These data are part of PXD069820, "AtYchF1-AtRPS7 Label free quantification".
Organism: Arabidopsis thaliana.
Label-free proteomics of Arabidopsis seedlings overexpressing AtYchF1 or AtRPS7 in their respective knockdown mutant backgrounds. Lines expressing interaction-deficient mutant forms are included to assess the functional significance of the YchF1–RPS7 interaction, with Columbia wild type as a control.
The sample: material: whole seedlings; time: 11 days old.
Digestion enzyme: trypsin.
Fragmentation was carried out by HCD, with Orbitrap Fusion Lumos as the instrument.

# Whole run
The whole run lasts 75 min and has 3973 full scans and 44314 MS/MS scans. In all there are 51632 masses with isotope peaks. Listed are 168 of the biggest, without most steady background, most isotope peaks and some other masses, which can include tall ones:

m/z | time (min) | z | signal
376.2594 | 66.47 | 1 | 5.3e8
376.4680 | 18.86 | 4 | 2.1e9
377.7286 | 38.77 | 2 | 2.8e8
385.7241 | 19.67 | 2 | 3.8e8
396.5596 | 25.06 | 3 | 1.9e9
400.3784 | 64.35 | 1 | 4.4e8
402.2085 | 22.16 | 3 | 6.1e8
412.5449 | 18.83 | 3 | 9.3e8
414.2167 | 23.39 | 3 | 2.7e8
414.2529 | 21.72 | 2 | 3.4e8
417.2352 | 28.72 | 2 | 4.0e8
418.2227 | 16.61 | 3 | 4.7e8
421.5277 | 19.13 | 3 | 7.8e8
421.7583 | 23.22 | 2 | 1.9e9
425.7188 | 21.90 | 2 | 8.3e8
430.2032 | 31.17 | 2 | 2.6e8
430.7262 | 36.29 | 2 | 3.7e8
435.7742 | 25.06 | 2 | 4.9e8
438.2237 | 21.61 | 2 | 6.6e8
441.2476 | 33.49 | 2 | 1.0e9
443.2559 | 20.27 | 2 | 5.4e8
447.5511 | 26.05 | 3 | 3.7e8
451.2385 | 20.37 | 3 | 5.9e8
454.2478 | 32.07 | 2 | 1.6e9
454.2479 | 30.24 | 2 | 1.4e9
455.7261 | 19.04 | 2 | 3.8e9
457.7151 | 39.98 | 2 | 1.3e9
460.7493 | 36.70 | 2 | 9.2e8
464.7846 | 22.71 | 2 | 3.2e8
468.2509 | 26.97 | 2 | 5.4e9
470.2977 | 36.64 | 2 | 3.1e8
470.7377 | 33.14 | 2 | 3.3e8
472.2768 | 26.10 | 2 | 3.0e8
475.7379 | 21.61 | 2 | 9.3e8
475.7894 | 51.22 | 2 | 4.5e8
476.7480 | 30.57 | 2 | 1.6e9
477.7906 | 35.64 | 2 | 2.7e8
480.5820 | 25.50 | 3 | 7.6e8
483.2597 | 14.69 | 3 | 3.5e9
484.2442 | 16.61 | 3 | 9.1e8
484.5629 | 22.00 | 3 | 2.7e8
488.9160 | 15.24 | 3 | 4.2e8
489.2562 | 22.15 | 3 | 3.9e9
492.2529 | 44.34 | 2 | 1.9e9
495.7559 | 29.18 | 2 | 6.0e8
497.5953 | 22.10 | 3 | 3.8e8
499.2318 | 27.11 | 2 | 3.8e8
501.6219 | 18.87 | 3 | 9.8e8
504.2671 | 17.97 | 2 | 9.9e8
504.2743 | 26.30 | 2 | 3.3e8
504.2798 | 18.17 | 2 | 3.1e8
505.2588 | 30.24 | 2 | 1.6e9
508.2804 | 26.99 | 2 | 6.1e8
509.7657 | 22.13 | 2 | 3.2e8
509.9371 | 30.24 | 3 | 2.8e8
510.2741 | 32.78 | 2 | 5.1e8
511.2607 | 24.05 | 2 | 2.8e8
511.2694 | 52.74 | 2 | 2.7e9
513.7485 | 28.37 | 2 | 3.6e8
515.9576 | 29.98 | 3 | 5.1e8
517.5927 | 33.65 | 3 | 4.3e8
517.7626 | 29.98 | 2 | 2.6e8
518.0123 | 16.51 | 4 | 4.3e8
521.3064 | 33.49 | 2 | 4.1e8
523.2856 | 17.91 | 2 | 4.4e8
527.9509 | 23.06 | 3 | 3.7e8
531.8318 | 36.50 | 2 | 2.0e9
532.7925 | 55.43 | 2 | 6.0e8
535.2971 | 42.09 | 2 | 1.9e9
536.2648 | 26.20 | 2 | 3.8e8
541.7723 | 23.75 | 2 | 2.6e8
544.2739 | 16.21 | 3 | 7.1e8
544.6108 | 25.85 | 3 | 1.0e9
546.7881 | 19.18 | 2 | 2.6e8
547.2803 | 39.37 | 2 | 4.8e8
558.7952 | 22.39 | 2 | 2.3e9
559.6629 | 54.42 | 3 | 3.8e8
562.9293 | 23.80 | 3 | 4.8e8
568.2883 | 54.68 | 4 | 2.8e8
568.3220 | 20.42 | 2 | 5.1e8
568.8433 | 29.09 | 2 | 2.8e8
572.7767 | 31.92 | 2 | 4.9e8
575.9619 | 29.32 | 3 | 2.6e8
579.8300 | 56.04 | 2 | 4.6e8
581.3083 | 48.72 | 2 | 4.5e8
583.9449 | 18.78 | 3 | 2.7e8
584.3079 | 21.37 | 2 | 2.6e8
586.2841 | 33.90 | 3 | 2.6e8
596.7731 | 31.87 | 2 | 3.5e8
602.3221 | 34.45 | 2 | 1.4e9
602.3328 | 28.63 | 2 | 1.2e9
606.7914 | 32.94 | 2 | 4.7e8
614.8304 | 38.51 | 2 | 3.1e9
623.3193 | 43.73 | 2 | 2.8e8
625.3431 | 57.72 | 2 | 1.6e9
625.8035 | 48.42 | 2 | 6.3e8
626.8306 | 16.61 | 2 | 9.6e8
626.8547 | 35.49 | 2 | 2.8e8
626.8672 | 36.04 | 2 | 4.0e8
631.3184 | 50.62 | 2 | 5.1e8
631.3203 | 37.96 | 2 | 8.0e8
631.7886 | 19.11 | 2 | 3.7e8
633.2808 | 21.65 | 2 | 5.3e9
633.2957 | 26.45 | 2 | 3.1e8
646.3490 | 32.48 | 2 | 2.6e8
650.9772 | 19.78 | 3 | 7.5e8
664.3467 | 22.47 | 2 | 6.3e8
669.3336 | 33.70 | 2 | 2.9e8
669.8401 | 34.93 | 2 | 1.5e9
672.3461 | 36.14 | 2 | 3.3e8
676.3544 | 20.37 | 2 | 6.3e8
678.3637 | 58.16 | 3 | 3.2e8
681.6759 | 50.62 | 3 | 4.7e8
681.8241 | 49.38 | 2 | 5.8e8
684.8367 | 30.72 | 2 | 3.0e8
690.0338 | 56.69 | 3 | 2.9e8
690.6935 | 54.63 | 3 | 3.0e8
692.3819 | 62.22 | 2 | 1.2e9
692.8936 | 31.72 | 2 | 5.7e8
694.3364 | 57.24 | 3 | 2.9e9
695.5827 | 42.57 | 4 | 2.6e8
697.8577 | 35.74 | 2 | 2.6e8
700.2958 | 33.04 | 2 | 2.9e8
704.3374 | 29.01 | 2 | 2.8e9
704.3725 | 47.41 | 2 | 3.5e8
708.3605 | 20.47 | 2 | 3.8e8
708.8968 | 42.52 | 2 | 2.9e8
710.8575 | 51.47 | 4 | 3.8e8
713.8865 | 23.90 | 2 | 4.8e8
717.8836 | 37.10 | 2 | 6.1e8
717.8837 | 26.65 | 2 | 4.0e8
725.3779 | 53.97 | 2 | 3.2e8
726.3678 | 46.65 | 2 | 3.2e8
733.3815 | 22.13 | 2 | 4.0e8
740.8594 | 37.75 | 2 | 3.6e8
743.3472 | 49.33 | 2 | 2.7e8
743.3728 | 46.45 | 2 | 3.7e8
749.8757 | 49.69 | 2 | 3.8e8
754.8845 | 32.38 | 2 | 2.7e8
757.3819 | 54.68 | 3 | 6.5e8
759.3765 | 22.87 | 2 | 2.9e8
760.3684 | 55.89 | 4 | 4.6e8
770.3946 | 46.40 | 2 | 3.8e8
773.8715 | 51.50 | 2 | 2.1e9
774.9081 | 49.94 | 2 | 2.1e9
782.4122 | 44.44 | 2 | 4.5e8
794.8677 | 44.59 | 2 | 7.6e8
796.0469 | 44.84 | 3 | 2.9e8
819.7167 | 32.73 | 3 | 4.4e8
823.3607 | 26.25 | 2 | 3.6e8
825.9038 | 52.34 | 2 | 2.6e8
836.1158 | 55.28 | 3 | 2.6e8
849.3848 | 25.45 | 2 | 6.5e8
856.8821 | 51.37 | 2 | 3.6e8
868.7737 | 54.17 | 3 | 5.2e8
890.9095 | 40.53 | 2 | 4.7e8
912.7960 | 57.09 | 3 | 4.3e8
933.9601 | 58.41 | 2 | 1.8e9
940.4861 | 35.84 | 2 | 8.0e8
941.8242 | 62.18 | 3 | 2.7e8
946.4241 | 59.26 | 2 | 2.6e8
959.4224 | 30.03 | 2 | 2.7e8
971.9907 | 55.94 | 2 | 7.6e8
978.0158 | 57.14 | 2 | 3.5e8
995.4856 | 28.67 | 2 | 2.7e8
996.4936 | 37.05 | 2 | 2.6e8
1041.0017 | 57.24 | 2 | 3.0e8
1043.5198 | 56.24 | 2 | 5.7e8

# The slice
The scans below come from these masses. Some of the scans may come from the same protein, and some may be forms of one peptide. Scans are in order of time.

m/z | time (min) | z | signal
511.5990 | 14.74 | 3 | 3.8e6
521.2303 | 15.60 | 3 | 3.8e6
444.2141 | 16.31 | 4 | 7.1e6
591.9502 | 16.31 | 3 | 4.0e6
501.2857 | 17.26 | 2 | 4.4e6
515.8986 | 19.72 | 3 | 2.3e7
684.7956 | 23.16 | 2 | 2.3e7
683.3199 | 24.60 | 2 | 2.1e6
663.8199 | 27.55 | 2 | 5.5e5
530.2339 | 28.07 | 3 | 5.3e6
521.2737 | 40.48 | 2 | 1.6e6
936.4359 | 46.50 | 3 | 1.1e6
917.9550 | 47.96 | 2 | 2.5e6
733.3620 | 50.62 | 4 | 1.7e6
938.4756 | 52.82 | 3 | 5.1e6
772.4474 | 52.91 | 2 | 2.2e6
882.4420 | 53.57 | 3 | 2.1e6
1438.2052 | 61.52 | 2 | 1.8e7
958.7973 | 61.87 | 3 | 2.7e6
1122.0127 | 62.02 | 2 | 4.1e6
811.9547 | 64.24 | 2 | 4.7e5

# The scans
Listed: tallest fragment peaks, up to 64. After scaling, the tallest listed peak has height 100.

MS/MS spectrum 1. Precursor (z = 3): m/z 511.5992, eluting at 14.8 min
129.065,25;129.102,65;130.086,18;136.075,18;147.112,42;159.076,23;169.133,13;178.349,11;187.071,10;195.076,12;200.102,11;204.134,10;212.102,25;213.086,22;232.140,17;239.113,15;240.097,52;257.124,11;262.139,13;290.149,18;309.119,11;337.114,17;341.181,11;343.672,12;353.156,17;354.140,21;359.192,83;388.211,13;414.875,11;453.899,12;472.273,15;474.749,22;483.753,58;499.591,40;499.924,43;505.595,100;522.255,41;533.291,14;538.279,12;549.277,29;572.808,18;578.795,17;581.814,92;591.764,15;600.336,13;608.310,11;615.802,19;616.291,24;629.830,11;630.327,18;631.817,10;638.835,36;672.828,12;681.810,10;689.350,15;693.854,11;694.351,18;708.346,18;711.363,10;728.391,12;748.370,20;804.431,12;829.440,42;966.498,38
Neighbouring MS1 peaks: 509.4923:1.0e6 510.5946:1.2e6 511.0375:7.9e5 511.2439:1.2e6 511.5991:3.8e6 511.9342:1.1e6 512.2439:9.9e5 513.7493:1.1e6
Peak assignments:
147.112,y(1) +K
262.139,y(2) +D
359.192,y(3) +P
472.273,y(4) +L
600.336,y(5) +Q
728.391,y(6) +Q
829.440,y(7) +T
966.498,y(8) +H
483.753,y(8)++
533.291,y(9)++ +V
581.814,y(10)++ +P
388.211,y(10)+++
638.835,y(11)++ +N
257.124,b(2) +QQ
129.102,y(1)-H2O
130.086,y(1)-NH3
341.181,y(3)-H2O
711.363,y(6)-NH3
474.749,y(8)-H2O++
572.808,y(10)-H2O++
629.830,y(11)-H2O++
630.327,y(11)-NH3++
694.351,y(12)-NH3++
239.113,b(2)-H2O
240.097,b(2)-NH3
353.156,b(3)-H2O
354.140,b(3)-NH3
549.277,b(5)-H2O
343.672,b(6)-H2O++
522.255,b(9)-H2O++
578.795,b(10)-H2O++
505.595,precursor-H2O+++
212.102,NP internal
213.086,PD internal
Rank 1: QQNPVHTQQLPDK
Confidence: 99%

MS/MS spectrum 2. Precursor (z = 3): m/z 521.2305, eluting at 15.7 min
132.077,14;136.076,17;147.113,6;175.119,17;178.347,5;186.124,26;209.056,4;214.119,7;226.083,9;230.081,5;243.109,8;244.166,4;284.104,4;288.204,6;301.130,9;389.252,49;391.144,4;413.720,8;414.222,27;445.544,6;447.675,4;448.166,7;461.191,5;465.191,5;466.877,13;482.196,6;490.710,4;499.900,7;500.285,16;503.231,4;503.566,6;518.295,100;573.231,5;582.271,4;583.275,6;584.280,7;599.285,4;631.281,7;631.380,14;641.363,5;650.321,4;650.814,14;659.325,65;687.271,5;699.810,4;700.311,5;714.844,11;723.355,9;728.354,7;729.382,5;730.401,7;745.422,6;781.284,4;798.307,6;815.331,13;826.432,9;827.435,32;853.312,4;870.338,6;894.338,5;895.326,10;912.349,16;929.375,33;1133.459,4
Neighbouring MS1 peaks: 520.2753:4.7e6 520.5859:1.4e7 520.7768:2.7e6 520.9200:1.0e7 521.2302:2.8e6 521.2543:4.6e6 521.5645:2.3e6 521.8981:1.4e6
Peak assignments:
147.113,y(1) +K
582.271,y(4) +FC[+57.0215]Q
1133.459,y(8)
631.281,y(9)++ +K
699.810,y(10)++ +H
466.877,y(10)+++
301.130,b(2) +YH
490.710,b(7)++
599.285,y(9)-CH4SO++
815.331,b(6)-H2O
482.196,b(7)-NH3++
499.900,precursor-CH4SO+++
136.076,imm. Y
700.311,y(10)++ iso1
Rank 1: YHKPC[+57.0215]M[+15.9949]FFC[+57.0215]QK
Confidence: 90%

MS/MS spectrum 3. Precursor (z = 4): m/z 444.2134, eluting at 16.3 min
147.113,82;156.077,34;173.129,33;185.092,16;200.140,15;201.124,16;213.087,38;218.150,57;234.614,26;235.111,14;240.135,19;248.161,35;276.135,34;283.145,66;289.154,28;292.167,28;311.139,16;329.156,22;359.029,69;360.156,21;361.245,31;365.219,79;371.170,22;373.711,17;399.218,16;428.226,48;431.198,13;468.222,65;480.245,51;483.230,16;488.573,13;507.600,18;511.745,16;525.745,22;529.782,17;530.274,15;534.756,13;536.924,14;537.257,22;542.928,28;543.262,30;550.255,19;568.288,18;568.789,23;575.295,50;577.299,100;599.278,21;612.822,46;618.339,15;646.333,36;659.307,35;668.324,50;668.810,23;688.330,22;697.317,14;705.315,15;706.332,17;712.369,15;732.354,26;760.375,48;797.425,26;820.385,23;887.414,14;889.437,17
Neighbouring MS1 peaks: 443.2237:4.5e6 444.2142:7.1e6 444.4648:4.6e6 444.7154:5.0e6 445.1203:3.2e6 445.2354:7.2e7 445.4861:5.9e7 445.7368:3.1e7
Peak assignments:
147.113,y(1) +K
218.150,y(2) +A
365.219,y(3) +F
480.245,y(4) +D
577.299,y(5) +P
289.154,y(5)++
820.385,y(7) +NE
732.354,y(12)++
488.573,y(12)+++
542.928,y(13)+++ +Y
311.139,b(2) +FY
697.317,b(5) +KEE
534.756,b(8)++ +EKN
599.278,b(9)++ +E
705.315,b(11)++ +PD
200.140,y(2)-H2O
201.124,y(2)-NH3
688.330,y(6)-H2O
659.307,y(11)-H2O++
525.745,b(8)-H2O++
283.145,a(2)
360.156,PDF internal
550.255,YKEE internal
543.262,y(13)+++ iso1
Rank 1: FYKEEEKNEPDFAK
Confidence: 99%

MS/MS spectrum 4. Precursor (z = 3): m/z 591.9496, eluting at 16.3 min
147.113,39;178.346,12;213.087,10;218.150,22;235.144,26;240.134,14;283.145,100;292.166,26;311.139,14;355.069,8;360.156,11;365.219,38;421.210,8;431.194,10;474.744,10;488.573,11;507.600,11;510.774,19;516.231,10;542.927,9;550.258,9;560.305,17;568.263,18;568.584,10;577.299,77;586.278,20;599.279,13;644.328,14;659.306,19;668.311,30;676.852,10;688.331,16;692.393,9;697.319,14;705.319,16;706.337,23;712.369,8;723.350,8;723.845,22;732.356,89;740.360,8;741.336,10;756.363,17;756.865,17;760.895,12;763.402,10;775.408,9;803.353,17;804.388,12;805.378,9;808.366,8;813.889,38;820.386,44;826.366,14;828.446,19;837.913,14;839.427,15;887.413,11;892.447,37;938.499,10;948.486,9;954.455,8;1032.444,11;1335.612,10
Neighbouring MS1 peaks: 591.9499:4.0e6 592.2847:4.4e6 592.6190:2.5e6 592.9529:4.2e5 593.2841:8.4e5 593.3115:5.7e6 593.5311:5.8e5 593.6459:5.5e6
Same neutral mass as scan 3, at another charge and at about the same time. Recurring here: scan 3's y(1), y(2), y(3), y(5), y(7), y(12)++, y(12)+++ and y(13)+++.
Peak assignments:
147.113,y(1) +K
218.150,y(2) +A
365.219,y(3) +F
577.299,y(5) +PD
706.337,y(6) +E
820.386,y(7) +N
948.486,y(8) +K
474.744,y(8)++
1335.612,y(11) +EEE
668.311,y(11)++
732.356,y(12)++ +K
488.573,y(12)+++
813.889,y(13)++ +Y
542.927,y(13)+++
311.139,b(2) +FY
697.319,b(5) +KEE
826.366,b(6) +E
954.455,b(7) +K
599.279,b(9)++ +NE
705.319,b(11)++ +PD
688.331,y(6)-H2O
803.353,y(7)-NH3
659.306,y(11)-H2O++
723.350,y(12)-H2O++
723.845,y(12)-NH3++
283.145,a(2)
586.278,precursor-NH3+++
213.087,PD internal
292.166,YK internal
360.156,PDF internal
421.210,YKE internal
431.194,PDFA internal
516.231,KEEE internal
Rank 1: FYKEEEKNEPDFAK
Confidence: 99%

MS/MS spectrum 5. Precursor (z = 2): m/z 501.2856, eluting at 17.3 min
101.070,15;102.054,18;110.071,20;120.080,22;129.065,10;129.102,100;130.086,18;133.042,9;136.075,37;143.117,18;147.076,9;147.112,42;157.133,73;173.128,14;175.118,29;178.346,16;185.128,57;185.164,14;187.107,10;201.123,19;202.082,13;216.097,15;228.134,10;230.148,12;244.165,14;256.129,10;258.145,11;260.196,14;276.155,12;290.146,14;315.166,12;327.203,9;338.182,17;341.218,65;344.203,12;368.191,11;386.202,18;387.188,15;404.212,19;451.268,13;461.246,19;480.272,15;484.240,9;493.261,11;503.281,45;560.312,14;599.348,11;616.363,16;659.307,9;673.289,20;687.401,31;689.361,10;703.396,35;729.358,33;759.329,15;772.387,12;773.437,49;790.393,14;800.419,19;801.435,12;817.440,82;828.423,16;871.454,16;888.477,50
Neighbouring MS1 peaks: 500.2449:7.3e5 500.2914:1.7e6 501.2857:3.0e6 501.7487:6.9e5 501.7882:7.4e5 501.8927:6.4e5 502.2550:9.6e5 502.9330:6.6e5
Peak assignments:
147.112,y(1) +K
276.155,y(2) +E
404.212,y(3) +Q
503.281,y(4) +V
616.363,y(5) +I
703.396,y(6) +S
817.440,y(7) +N
888.477,y(8) +A
185.128,b(2) +LA
386.202,b(4) +NS
129.102,y(1)-H2O
130.086,y(1)-NH3
258.145,y(2)-H2O
387.188,y(3)-NH3
800.419,y(7)-NH3
871.454,y(8)-NH3
368.191,b(4)-H2O
157.133,a(2)
315.166,NSI internal
341.218,IVQ internal
101.070,imm. Q
102.054,imm. E
Rank 1: LANSIVQEK
Confidence: 99%

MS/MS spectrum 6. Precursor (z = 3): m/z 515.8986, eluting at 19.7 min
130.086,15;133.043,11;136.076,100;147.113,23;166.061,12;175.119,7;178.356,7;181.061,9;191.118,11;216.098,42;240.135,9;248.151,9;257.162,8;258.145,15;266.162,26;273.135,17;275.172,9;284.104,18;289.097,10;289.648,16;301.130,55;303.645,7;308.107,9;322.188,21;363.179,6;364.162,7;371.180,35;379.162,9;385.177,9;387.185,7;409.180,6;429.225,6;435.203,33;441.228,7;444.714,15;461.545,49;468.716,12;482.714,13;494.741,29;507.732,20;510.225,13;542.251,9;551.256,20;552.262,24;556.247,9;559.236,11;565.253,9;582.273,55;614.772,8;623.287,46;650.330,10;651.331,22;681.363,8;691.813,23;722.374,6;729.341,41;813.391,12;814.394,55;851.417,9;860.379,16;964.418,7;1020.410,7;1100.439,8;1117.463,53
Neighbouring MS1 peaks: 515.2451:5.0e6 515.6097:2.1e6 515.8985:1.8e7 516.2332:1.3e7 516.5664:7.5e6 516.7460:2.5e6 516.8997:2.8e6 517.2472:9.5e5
Against scan 2, the neutral mass is about 16.00 Da lighter. Shared peaks include scan 2's b(2), y(1) and y(4). Shifted by that mass, divided by the ion's charge: scan 2's b(7)++ to 482.714, y(8) to 1117.463, y(9)++ to 623.287, y(10)++ to 691.813, y(10)+++ to 461.545.
Peak assignments:
147.113,y(1) +K
275.172,y(2) +Q
435.203,y(3) +C[+57.0215]
582.273,y(4) +F
729.341,y(5) +F
860.379,y(6) +M
1020.410,y(7) +C[+57.0215]
1117.463,y(8) +P
559.236,y(8)++
623.287,y(9)++ +K
691.813,y(10)++ +H
461.545,y(10)+++
301.130,b(2) +YH
429.225,b(3) +K
409.180,b(6)++ +PC[+57.0215]M
964.418,b(7) +F
482.714,b(7)++
556.247,b(8)++ +F
130.086,y(1)-NH3
257.162,y(2)-H2O
258.145,y(2)-NH3
1100.439,y(8)-NH3
614.772,y(9)-NH3++
273.135,a(2)
510.225,precursor-NH3+++
266.162,HK internal
289.097,C[+57.0215]Q internal
308.107,FC[+57.0215] internal
133.043,imm. C(cam)
136.076,imm. Y
Rank 1: YHKPC[+57.0215]MFFC[+57.0215]QK
Confidence: 99%
Probably co-isolated: SQYVGGDFR, 2+, precursor 514.74. Ions: y(1) 175.119, b(2) 216.098, y(2) 322.188, b(3) 379.162, y(5) 551.256, y(6) 650.330, y(7) 813.391

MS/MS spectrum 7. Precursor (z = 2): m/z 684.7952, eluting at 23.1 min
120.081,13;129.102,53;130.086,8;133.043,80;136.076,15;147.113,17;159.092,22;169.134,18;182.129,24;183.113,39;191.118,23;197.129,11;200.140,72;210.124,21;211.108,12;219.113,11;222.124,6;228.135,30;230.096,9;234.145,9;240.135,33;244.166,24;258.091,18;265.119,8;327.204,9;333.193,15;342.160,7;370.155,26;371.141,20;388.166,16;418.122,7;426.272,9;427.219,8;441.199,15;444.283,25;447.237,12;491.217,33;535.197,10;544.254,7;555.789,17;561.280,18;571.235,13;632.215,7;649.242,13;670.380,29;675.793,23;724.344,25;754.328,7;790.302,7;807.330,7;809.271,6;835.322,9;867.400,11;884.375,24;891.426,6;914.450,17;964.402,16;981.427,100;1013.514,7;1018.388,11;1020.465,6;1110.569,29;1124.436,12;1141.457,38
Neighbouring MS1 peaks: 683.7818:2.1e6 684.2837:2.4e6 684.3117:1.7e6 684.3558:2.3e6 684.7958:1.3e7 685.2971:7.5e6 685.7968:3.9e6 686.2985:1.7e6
Peak assignments:
147.113,y(1) +K
333.193,y(2) +W
447.237,y(3) +N
561.280,y(4) +N
724.344,y(5) +Y
884.375,y(6) +C[+57.0215]
981.427,y(7) +P
491.217,y(7)++
1141.457,y(8) +C[+57.0215]
571.235,y(8)++
228.135,b(2) +QV
388.166,b(3) +C[+57.0215]
129.102,y(1)-H2O
130.086,y(1)-NH3
544.254,y(4)-NH3
964.402,y(7)-NH3
1124.436,y(8)-NH3
210.124,b(2)-H2O
211.108,b(2)-NH3
370.155,b(3)-H2O
371.141,b(3)-NH3
790.302,b(6)-H2O
1018.388,b(8)-H2O
200.140,a(2)
675.793,precursor-H2O++
230.096,C[+57.0215]P-CO internal
258.091,C[+57.0215]P internal
418.122,C[+57.0215]PC[+57.0215] internal
535.197,PC[+57.0215]YN internal
649.242,PC[+57.0215]YNN internal
835.322,PC[+57.0215]YNNW internal
133.043,imm. C(cam)
136.076,imm. Y
159.092,imm. W
Rank 1: QVC[+57.0215]PC[+57.0215]YNNWK
Confidence: 99%

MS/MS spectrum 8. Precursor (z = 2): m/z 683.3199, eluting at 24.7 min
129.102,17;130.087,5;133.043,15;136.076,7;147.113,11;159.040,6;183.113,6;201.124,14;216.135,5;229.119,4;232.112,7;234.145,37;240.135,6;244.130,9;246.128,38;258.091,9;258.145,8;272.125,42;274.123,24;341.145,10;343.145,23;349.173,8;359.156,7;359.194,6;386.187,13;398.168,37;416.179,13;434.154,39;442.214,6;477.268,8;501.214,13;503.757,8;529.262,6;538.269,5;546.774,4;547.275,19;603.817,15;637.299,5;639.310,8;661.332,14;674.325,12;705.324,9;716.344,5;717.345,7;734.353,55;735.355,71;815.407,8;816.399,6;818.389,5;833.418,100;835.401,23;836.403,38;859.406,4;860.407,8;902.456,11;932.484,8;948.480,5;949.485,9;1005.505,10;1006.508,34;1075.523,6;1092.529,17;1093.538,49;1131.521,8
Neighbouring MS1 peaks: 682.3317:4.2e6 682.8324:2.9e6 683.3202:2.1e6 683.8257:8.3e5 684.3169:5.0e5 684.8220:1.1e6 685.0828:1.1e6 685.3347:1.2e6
Peak assignments:
147.113,y(1) +K
639.310,y(6)
833.418,y(8) +PP
932.484,y(9) +V
1092.529,y(10) +C[+57.0215]
274.123,b(2) +C[+57.0215]L
434.154,b(3) +C[+57.0215]
129.102,y(1)-H2O
130.087,y(1)-NH3
244.130,y(2)-NH3
815.407,y(8)-H2O
816.399,y(8)-NH3
133.043,a(1)
246.128,a(2)
136.076,imm. Y
Rank 1: C[+57.0215]LC[+57.0215]VPPGTYGNK
Confidence: 90%

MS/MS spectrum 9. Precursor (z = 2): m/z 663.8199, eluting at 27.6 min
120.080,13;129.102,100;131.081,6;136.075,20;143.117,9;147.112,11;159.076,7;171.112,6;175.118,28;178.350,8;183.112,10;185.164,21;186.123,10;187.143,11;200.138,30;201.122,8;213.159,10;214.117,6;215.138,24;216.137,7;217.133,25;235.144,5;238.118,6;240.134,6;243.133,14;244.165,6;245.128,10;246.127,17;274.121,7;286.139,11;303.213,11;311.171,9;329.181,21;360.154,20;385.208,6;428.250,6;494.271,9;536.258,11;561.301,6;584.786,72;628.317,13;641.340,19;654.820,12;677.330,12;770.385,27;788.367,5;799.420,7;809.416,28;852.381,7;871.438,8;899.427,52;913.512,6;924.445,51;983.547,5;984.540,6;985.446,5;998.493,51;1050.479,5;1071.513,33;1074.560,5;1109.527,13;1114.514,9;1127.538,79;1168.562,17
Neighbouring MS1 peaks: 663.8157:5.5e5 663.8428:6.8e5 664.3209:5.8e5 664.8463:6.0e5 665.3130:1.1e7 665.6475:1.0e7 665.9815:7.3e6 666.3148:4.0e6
Peak assignments:
175.118,y(1) +R
303.213,y(2) +K
561.301,y(4) +EE
809.416,y(6) +FT
924.445,y(7) +D
1071.513,y(8) +F
536.258,y(8)++
1168.562,y(9) +P
584.786,y(9)++
159.076,b(2) +GT
238.118,b(3)-H2O
131.081,a(2)
654.820,precursor-H2O++
360.154,PFD internal
120.080,imm. F
Rank 1: GTPFDFTEEKR
Confidence: 99%

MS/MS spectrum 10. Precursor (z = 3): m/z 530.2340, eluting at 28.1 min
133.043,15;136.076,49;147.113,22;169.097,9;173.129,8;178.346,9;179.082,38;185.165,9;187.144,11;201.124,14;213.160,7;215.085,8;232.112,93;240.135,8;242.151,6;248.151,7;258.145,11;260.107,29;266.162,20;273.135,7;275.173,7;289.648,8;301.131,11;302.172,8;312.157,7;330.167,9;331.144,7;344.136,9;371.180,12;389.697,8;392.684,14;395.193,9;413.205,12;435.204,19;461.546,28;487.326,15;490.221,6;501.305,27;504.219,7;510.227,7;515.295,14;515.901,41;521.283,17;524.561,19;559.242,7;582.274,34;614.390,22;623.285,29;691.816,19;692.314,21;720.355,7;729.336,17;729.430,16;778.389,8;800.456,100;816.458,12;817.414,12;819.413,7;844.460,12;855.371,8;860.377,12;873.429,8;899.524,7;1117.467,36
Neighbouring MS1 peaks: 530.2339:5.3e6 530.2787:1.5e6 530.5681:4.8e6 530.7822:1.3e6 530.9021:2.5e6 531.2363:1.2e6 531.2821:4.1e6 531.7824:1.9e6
Against scan 6, the neutral mass is about 43.01 Da heavier. Recurring here: that scan's y(4), y(5), y(6), y(8), y(8)++, y(9)++, y(10)++ and y(10)+++. Shifted by that mass, divided by the ion's charge: scan 6's b(2) to 344.136, b(7)++ to 504.219.
Peak assignments:
147.113,y(1) +K
275.173,y(2) +Q
435.204,y(3) +C[+57.0215]
582.274,y(4) +F
729.336,y(5) +F
860.377,y(6) +M
1117.467,y(8) +PC[+57.0215]
559.242,y(8)++
623.285,y(9)++ +K
691.816,y(10)++ +H
461.546,y(10)+++
344.136,b(2) +[+43.0058]-YH
504.219,b(7)++
258.145,y(2)-NH3
179.082,a(1)
524.561,precursor-NH3+++
133.043,imm. C(cam)
136.076,imm. Y
692.314,y(10)++ iso1
Rank 1: [+43.0058]-YHKPC[+57.0215]MFFC[+57.0215]QK
Confidence: 85%

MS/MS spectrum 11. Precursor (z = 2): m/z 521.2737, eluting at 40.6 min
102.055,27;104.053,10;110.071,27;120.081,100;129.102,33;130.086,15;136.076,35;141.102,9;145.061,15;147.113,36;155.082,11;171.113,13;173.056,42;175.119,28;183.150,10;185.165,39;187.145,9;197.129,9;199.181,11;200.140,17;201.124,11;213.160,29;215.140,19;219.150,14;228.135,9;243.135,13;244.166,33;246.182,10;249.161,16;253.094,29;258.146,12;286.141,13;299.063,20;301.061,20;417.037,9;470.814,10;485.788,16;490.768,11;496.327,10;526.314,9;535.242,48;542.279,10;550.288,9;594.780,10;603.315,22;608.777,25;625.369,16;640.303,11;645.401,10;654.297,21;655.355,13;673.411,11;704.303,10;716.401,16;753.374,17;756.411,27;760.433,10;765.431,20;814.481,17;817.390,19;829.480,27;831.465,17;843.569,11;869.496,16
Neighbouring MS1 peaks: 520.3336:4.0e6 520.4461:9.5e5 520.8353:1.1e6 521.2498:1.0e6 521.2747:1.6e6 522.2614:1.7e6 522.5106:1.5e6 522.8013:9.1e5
Peak assignments: none made
Rank 1: unknown

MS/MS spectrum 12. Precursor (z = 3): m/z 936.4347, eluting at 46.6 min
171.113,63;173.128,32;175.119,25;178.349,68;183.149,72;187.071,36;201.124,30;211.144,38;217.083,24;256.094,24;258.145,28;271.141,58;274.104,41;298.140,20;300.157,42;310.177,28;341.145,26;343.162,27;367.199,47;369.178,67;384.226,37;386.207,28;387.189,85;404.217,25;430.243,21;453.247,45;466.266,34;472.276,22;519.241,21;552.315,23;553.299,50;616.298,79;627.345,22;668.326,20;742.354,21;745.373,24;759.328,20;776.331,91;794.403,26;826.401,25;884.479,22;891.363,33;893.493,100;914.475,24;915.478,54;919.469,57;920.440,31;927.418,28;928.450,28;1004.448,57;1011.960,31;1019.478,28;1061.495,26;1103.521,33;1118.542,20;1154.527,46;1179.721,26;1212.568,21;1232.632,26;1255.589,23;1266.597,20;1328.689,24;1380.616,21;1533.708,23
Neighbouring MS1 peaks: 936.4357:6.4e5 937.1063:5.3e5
Peak assignments:
404.217,y(3) +QEK
519.241,y(4) +D
616.298,y(5) +P
776.331,y(6) +C[+57.0215]
891.363,y(7) +D
1004.448,y(8) +L
1103.521,y(9) +V
1266.597,y(10) +Y
1380.616,y(11) +N
759.328,y(12)++ +H
1011.960,y(17)++
1061.495,y(18)++ +V
1154.527,y(20)++ +GE
171.113,b(2) +IG
300.157,b(3) +E
387.189,b(4) +S
258.145,y(2)-H2O
386.207,y(3)-H2O
369.178,b(4)-H2O
668.326,b(7)-H2O
256.094,GES-H2O internal
274.104,GES internal
343.162,GEVG internal
Rank 1: IGESIGEVGIGYDHNYVLDC[+57.0215]PDQEK
Confidence: 99%

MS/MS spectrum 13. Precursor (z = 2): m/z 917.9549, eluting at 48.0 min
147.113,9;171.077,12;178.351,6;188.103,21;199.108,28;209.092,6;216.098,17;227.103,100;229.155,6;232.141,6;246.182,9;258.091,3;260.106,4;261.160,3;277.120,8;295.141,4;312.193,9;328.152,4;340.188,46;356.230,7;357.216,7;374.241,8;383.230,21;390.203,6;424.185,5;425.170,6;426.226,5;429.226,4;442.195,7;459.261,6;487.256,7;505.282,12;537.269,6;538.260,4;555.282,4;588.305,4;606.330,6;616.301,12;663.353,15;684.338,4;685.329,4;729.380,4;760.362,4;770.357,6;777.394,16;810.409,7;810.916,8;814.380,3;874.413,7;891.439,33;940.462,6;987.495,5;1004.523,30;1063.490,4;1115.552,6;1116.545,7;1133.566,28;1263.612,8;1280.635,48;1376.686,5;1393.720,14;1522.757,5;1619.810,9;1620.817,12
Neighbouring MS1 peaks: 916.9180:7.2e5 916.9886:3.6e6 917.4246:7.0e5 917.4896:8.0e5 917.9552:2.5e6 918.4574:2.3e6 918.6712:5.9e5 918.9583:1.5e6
Peak assignments:
147.113,y(1) +K
246.182,y(2) +V
374.241,y(3) +Q
505.282,y(4) +M
606.330,y(5) +T
663.353,y(6) +G
777.394,y(7) +N
891.439,y(8) +N
1004.523,y(9) +L
1133.566,y(10) +E
1280.635,y(11) +F
1393.720,y(12) +I
1522.757,y(13) +E
1619.810,y(14) +P
810.409,y(14)++
216.098,b(2) +NT
442.195,b(4) +PE
555.282,b(5) +I
229.155,y(2)-NH3
356.230,y(3)-H2O
357.216,y(3)-NH3
760.362,y(7)-NH3
874.413,y(8)-NH3
987.495,y(9)-NH3
1115.552,y(10)-H2O
1116.545,y(10)-NH3
1263.612,y(11)-NH3
1376.686,y(12)-NH3
295.141,b(3)-H2O
424.185,b(4)-H2O
425.170,b(4)-NH3
537.269,b(5)-H2O
684.338,b(6)-H2O
188.103,a(2)
199.108,TP internal
209.092,PE-H2O internal
227.103,PE internal
260.106,MQ internal
261.160,IF internal
277.120,FE internal
328.152,TPE internal
340.188,PEI internal
390.203,EIF internal
487.256,PEIF internal
616.301,PEIFE internal
729.380,PEIFEL internal
810.916,y(14)++ iso1
1620.817,y(14) iso1
Rank 1: NTPEIFELNNGTMQVK
Confidence: 99%

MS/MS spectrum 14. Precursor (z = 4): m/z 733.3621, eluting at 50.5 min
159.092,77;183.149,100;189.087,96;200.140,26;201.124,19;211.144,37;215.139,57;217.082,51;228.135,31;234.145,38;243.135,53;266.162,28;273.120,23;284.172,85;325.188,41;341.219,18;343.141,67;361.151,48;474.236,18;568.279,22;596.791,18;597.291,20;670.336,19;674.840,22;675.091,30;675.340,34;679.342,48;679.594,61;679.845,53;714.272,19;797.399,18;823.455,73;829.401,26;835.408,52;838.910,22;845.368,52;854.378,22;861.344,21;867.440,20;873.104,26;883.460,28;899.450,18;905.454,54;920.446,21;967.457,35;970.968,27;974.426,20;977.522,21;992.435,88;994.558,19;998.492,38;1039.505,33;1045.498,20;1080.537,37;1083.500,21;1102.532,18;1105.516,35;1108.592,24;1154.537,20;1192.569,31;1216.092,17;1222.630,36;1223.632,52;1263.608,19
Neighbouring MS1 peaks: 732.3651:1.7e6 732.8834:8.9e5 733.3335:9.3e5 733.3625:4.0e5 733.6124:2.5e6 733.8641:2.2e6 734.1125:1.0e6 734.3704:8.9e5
Peak assignments:
284.172,y(2) +HK
883.460,y(8)
998.492,y(9) +D
568.279,y(10)++ +H
1192.569,y(11) +G
596.791,y(11)++
1263.608,y(12) +A
838.910,y(15)++ +WNL
920.446,y(16)++ +Y
970.968,y(17)++ +T
1039.505,y(18)++ +H
797.399,y(21)+++ +LAQ
835.408,y(22)+++ +N
873.104,y(23)+++ +I
905.454,y(24)+++ +P
679.342,y(24)++++
217.082,b(2) +DT
266.162,y(2)-H2O
679.845,y(13)-H2O++
189.087,a(2)
325.188,PIN internal
341.219,INL internal
159.092,imm. W
597.291,y(11)++ iso1
679.594,y(24)++++ iso1
Rank 1: DTPINLAQHTYWNLAGHDSGNILDHK
Confidence: 99%

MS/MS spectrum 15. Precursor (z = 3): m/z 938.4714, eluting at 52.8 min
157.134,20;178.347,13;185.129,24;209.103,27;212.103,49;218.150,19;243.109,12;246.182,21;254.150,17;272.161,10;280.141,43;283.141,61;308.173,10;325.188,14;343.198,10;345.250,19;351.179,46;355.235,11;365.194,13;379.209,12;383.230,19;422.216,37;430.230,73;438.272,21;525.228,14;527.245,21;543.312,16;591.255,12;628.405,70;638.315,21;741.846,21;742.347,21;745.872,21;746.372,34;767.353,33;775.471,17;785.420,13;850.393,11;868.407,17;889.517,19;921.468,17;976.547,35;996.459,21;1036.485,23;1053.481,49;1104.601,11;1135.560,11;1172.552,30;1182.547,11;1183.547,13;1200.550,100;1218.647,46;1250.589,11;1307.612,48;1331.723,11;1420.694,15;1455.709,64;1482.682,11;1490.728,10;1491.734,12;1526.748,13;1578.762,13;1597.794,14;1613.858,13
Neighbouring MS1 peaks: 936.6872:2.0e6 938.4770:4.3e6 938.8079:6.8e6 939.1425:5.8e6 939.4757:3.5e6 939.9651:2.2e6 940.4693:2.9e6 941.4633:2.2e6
Peak assignments:
246.182,y(2) +VK
345.250,y(3) +V
628.405,y(6) +PSV
775.471,y(7) +F
889.517,y(8) +N
976.547,y(9) +S
1104.601,y(10) +Q
1218.647,y(11) +N
1613.858,y(15)
209.103,b(2) +HA
365.194,b(4) +GV
525.228,b(5) +C[+57.0215]
638.315,b(6) +L
767.353,b(7) +E
868.407,b(8) +T
996.459,b(9) +Q
1053.481,b(10) +G
527.245,b(10)++
1200.550,b(11) +F
1482.682,b(14) +PNA
741.846,b(14)++
850.393,b(8)-H2O
1182.547,b(11)-H2O
1172.552,a(11)
157.134,AI-CO internal
185.129,AI internal
212.103,PN internal
243.109,NQ internal
283.141,PNA internal
383.230,PSVV internal
742.347,b(14)++ iso1
1183.547,b(11)-H2O iso1
Rank 1: HAGVC[+57.0215]LETQGFPNAINQSNFPSVVVK
Confidence: 99%

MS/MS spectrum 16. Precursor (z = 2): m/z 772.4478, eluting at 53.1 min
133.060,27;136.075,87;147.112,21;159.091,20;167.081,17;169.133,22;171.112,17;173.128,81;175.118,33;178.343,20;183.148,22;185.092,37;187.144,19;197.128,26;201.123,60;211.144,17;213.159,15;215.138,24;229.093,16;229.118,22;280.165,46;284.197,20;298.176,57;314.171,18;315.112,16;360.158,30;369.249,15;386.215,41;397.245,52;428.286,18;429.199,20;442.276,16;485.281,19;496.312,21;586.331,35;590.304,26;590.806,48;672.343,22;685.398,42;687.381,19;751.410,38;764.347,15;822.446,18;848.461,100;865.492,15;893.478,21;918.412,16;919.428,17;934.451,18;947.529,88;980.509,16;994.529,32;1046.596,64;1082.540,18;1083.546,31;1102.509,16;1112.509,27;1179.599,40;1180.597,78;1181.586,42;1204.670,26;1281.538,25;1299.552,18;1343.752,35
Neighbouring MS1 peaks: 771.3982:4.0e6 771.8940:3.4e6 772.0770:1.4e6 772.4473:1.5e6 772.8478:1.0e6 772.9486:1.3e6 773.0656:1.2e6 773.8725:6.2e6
Peak assignments:
175.118,y(1) +R
386.215,y(3) +PN
485.281,y(4) +V
586.331,y(5) +T
685.398,y(6) +V
848.461,y(7) +Y
947.529,y(8) +V
1046.596,y(9) +V
201.123,b(2) +TV
298.176,b(3) +P
280.165,b(3)-H2O
173.128,a(2)
397.245,VPSI internal
496.312,PSIVV internal
136.075,imm. Y
Rank 1: TVPSIVVYVTVPNR
Confidence: 99%

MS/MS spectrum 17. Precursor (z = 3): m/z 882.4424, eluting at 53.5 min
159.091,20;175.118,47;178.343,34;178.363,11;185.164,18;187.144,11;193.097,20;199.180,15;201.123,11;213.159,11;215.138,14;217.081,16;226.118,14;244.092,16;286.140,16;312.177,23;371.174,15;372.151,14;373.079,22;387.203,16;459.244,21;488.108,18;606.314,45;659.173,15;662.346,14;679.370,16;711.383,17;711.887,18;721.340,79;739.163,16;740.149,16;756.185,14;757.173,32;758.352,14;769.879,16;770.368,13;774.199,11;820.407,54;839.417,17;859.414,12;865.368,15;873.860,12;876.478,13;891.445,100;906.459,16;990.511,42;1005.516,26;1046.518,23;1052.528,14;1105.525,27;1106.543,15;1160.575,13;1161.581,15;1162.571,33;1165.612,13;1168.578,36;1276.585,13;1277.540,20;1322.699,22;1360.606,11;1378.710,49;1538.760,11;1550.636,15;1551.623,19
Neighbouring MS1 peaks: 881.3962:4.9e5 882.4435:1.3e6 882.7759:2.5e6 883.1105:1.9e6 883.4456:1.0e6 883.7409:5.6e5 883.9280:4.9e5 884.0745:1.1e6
Peak assignments: none made
Rank 1: no reliable match

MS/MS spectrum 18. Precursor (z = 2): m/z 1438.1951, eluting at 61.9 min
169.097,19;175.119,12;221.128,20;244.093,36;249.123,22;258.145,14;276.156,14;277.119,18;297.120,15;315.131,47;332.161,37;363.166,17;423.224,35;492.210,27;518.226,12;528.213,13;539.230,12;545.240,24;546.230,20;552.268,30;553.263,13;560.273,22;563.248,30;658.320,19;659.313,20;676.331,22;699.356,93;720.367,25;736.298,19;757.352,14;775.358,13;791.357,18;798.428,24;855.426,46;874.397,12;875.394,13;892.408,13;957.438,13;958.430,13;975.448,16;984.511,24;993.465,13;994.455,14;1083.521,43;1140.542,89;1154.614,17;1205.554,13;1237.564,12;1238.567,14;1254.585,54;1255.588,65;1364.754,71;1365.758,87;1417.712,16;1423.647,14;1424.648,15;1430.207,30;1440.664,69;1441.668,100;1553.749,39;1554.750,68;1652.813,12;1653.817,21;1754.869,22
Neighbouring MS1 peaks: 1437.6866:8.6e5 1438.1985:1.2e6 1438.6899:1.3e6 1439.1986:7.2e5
Peak assignments:
276.156,y(2) +EK
423.224,y(3) +F
552.268,y(4) +E
855.426,y(7) +GVF
1083.521,y(9) +PM
1140.542,y(10) +G
1254.585,y(11) +N
1440.664,y(12) +W
1553.749,y(13) +I
1652.813,y(14) +V
249.123,b(2) +TF
363.166,b(3) +N
492.210,b(4) +E
563.248,b(5) +A
676.331,b(6) +L
791.357,b(7) +D
892.408,b(8) +T
258.145,y(2)-H2O
1237.564,y(11)-NH3
1423.647,y(12)-NH3
545.240,b(5)-H2O
658.320,b(6)-H2O
874.397,b(8)-H2O
975.448,b(9)-H2O
221.128,a(2)
244.093,NE internal
277.119,FE internal
297.120,NEA-H2O internal
315.131,NEA internal
875.394,b(8)-H2O iso1
1238.567,y(11)-NH3 iso1
1255.588,y(11) iso1
1424.648,y(12)-NH3 iso1
1441.668,y(12) iso1
1554.750,y(13) iso1
1653.817,y(14) iso1
Rank 1: TFNEALDTTQTVIWNGPMGVFEFEK at M+1
Confidence: 99%

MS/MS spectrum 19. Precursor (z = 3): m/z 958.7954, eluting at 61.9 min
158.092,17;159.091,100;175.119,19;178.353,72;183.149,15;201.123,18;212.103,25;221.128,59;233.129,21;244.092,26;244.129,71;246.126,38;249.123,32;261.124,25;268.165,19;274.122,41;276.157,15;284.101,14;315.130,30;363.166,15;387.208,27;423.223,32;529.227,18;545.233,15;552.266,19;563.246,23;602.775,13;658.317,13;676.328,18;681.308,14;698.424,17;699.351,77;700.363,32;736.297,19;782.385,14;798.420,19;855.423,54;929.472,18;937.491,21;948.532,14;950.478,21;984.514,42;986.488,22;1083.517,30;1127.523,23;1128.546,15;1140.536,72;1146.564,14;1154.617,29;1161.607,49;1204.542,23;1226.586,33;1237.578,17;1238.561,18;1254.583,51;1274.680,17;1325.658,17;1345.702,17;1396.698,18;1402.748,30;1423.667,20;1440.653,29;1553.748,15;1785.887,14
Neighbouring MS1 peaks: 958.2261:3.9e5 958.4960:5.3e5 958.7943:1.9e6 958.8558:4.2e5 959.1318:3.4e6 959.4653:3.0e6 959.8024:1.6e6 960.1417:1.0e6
Peak assignments:
276.157,y(2) +EK
423.223,y(3) +F
552.266,y(4) +E
855.423,y(7) +GVF
1083.517,y(9) +PM
1140.536,y(10) +G
1254.583,y(11) +N
1440.653,y(12) +W
1553.748,y(13) +I
249.123,b(2) +TF
363.166,b(3) +N
563.246,b(5) +EA
676.328,b(6) +L
545.233,b(5)-H2O
658.317,b(6)-H2O
1204.542,b(11)-H2O
221.128,a(2)
315.130,NEA internal
159.091,imm. W
Rank 1: TFNEALDTTQTVIWNGPMGVFEFEK
Confidence: 99%

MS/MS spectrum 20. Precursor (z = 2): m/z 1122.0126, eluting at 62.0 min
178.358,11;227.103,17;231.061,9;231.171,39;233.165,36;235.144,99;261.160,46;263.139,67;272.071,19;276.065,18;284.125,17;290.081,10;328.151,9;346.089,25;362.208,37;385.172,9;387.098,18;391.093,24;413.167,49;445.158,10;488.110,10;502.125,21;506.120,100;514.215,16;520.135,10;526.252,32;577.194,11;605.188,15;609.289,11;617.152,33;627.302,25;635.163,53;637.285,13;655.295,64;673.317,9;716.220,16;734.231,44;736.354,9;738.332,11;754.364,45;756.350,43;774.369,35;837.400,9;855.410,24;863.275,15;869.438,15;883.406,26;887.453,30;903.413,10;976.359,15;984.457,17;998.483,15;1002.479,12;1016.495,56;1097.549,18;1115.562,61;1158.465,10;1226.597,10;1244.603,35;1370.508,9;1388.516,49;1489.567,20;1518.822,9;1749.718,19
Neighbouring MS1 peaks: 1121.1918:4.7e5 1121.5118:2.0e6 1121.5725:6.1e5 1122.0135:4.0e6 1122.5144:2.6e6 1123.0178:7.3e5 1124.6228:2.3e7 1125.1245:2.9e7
Peak assignments: none made
Rank 1: no confident match

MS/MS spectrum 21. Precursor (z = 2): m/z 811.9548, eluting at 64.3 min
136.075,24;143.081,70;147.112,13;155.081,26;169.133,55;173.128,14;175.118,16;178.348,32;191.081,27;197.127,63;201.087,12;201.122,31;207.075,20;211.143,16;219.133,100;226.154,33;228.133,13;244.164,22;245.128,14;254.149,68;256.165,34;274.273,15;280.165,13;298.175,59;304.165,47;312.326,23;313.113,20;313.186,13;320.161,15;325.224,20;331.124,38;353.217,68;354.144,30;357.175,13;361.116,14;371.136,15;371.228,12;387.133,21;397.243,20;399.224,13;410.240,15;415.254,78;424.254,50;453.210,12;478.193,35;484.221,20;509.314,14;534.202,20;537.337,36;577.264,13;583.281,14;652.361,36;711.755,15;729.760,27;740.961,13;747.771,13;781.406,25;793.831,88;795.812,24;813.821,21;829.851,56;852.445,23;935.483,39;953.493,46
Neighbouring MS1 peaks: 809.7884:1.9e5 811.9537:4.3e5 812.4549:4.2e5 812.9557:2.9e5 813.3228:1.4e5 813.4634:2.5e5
Peak assignments:
219.133,y(2) +TV
415.254,y(4) +PV
143.081,b(1) +[+43.0058]-V
256.165,b(2) +L
353.217,b(3) +P
410.240,b(4) +G
201.122,y(2)-H2O
397.243,y(4)-H2O
325.224,a(3)
254.149,PGV internal
280.165,TPV-H2O internal
298.175,TPV internal
399.224,VALD internal
424.254,PGVVA internal
537.337,PGVVAL internal
Rank 1: [+43.0058]-VLPGVVALDEATPVTV
Confidence: 40%

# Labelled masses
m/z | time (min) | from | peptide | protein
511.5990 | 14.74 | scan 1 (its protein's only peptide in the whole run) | QQNPVHTQQLPDK | RAE1 (rests on one peptide)
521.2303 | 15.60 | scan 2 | YHKPC[+57.0215]M[+15.9949]FFC[+57.0215]QK | GASA6
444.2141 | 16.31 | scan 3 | FYKEEEKNEPDFAK | At1g56190
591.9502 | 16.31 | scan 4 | FYKEEEKNEPDFAK | At1g56190
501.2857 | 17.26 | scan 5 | LANSIVQEK | CUTA
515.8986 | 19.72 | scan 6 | YHKPC[+57.0215]MFFC[+57.0215]QK | GASA6
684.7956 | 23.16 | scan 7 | QVC[+57.0215]PC[+57.0215]YNNWK | GASA6 (or a close relative)
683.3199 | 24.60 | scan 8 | C[+57.0215]LC[+57.0215]VPPGTYGNK | GASA6 (or a close relative)
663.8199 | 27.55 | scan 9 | GTPFDFTEEKR | hypothetical protein (A0A7G2EMF1)
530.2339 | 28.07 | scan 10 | [+43.0058]-YHKPC[+57.0215]MFFC[+57.0215]QK | GASA6
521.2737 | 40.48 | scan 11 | not assigned | -
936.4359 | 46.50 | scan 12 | IGESIGEVGIGYDHNYVLDC[+57.0215]PDQEK | hypothetical protein (A0A7G2EMF1)
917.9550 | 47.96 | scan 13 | NTPEIFELNNGTMQVK | hypothetical protein (A0A7G2EMF1)
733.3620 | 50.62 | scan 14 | DTPINLAQHTYWNLAGHDSGNILDHK | hypothetical protein (A0A7G2EMF1)
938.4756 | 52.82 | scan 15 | HAGVC[+57.0215]LETQGFPNAINQSNFPSVVVK | hypothetical protein (A0A7G2EMF1)
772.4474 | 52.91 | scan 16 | TVPSIVVYVTVPNR | CUTA
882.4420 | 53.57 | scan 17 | not assigned | -
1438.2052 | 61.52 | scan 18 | TFNEALDTTQTVIWNGPMGVFEFEK at M+1 | At1g56190
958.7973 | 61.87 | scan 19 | TFNEALDTTQTVIWNGPMGVFEFEK | At1g56190
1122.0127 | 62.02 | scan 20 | not assigned | -
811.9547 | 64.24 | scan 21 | [+43.0058]-VLPGVVALDEATPVTV (only a guess) | At1g56190, if the peptide is right

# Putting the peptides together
- Scans 2, 6, 7, 8 and 10: 3 peptides of Gibberellin-regulated protein 6 (GASA6, Q6NMQ7). These scans cover residues 56-66 and 71-92 of its 101 residues. 2 of the peptides could also come from a close relative.
- Scans 3, 4, 18 and 19: 2 peptides of Phosphoglycerate kinase 2, chloroplastic (At1g56190, P50318). These scans cover residues 195-208 and 379-403 of its 478 residues. Scan 21 may belong here too.
- Scans 5 and 16: 2 peptides of Protein CutA, chloroplastic (CUTA, P93009). These scans cover residues 77-90 and 96-104 of its 182 residues.
- Scans 9, 12, 13, 14 and 15: 5 peptides of hypothetical protein (AT9943_LOCUS11343, A0A7G2EMF1). These scans cover residues 7-22, 166-191, 217-252 and 301-326 of its 545 residues.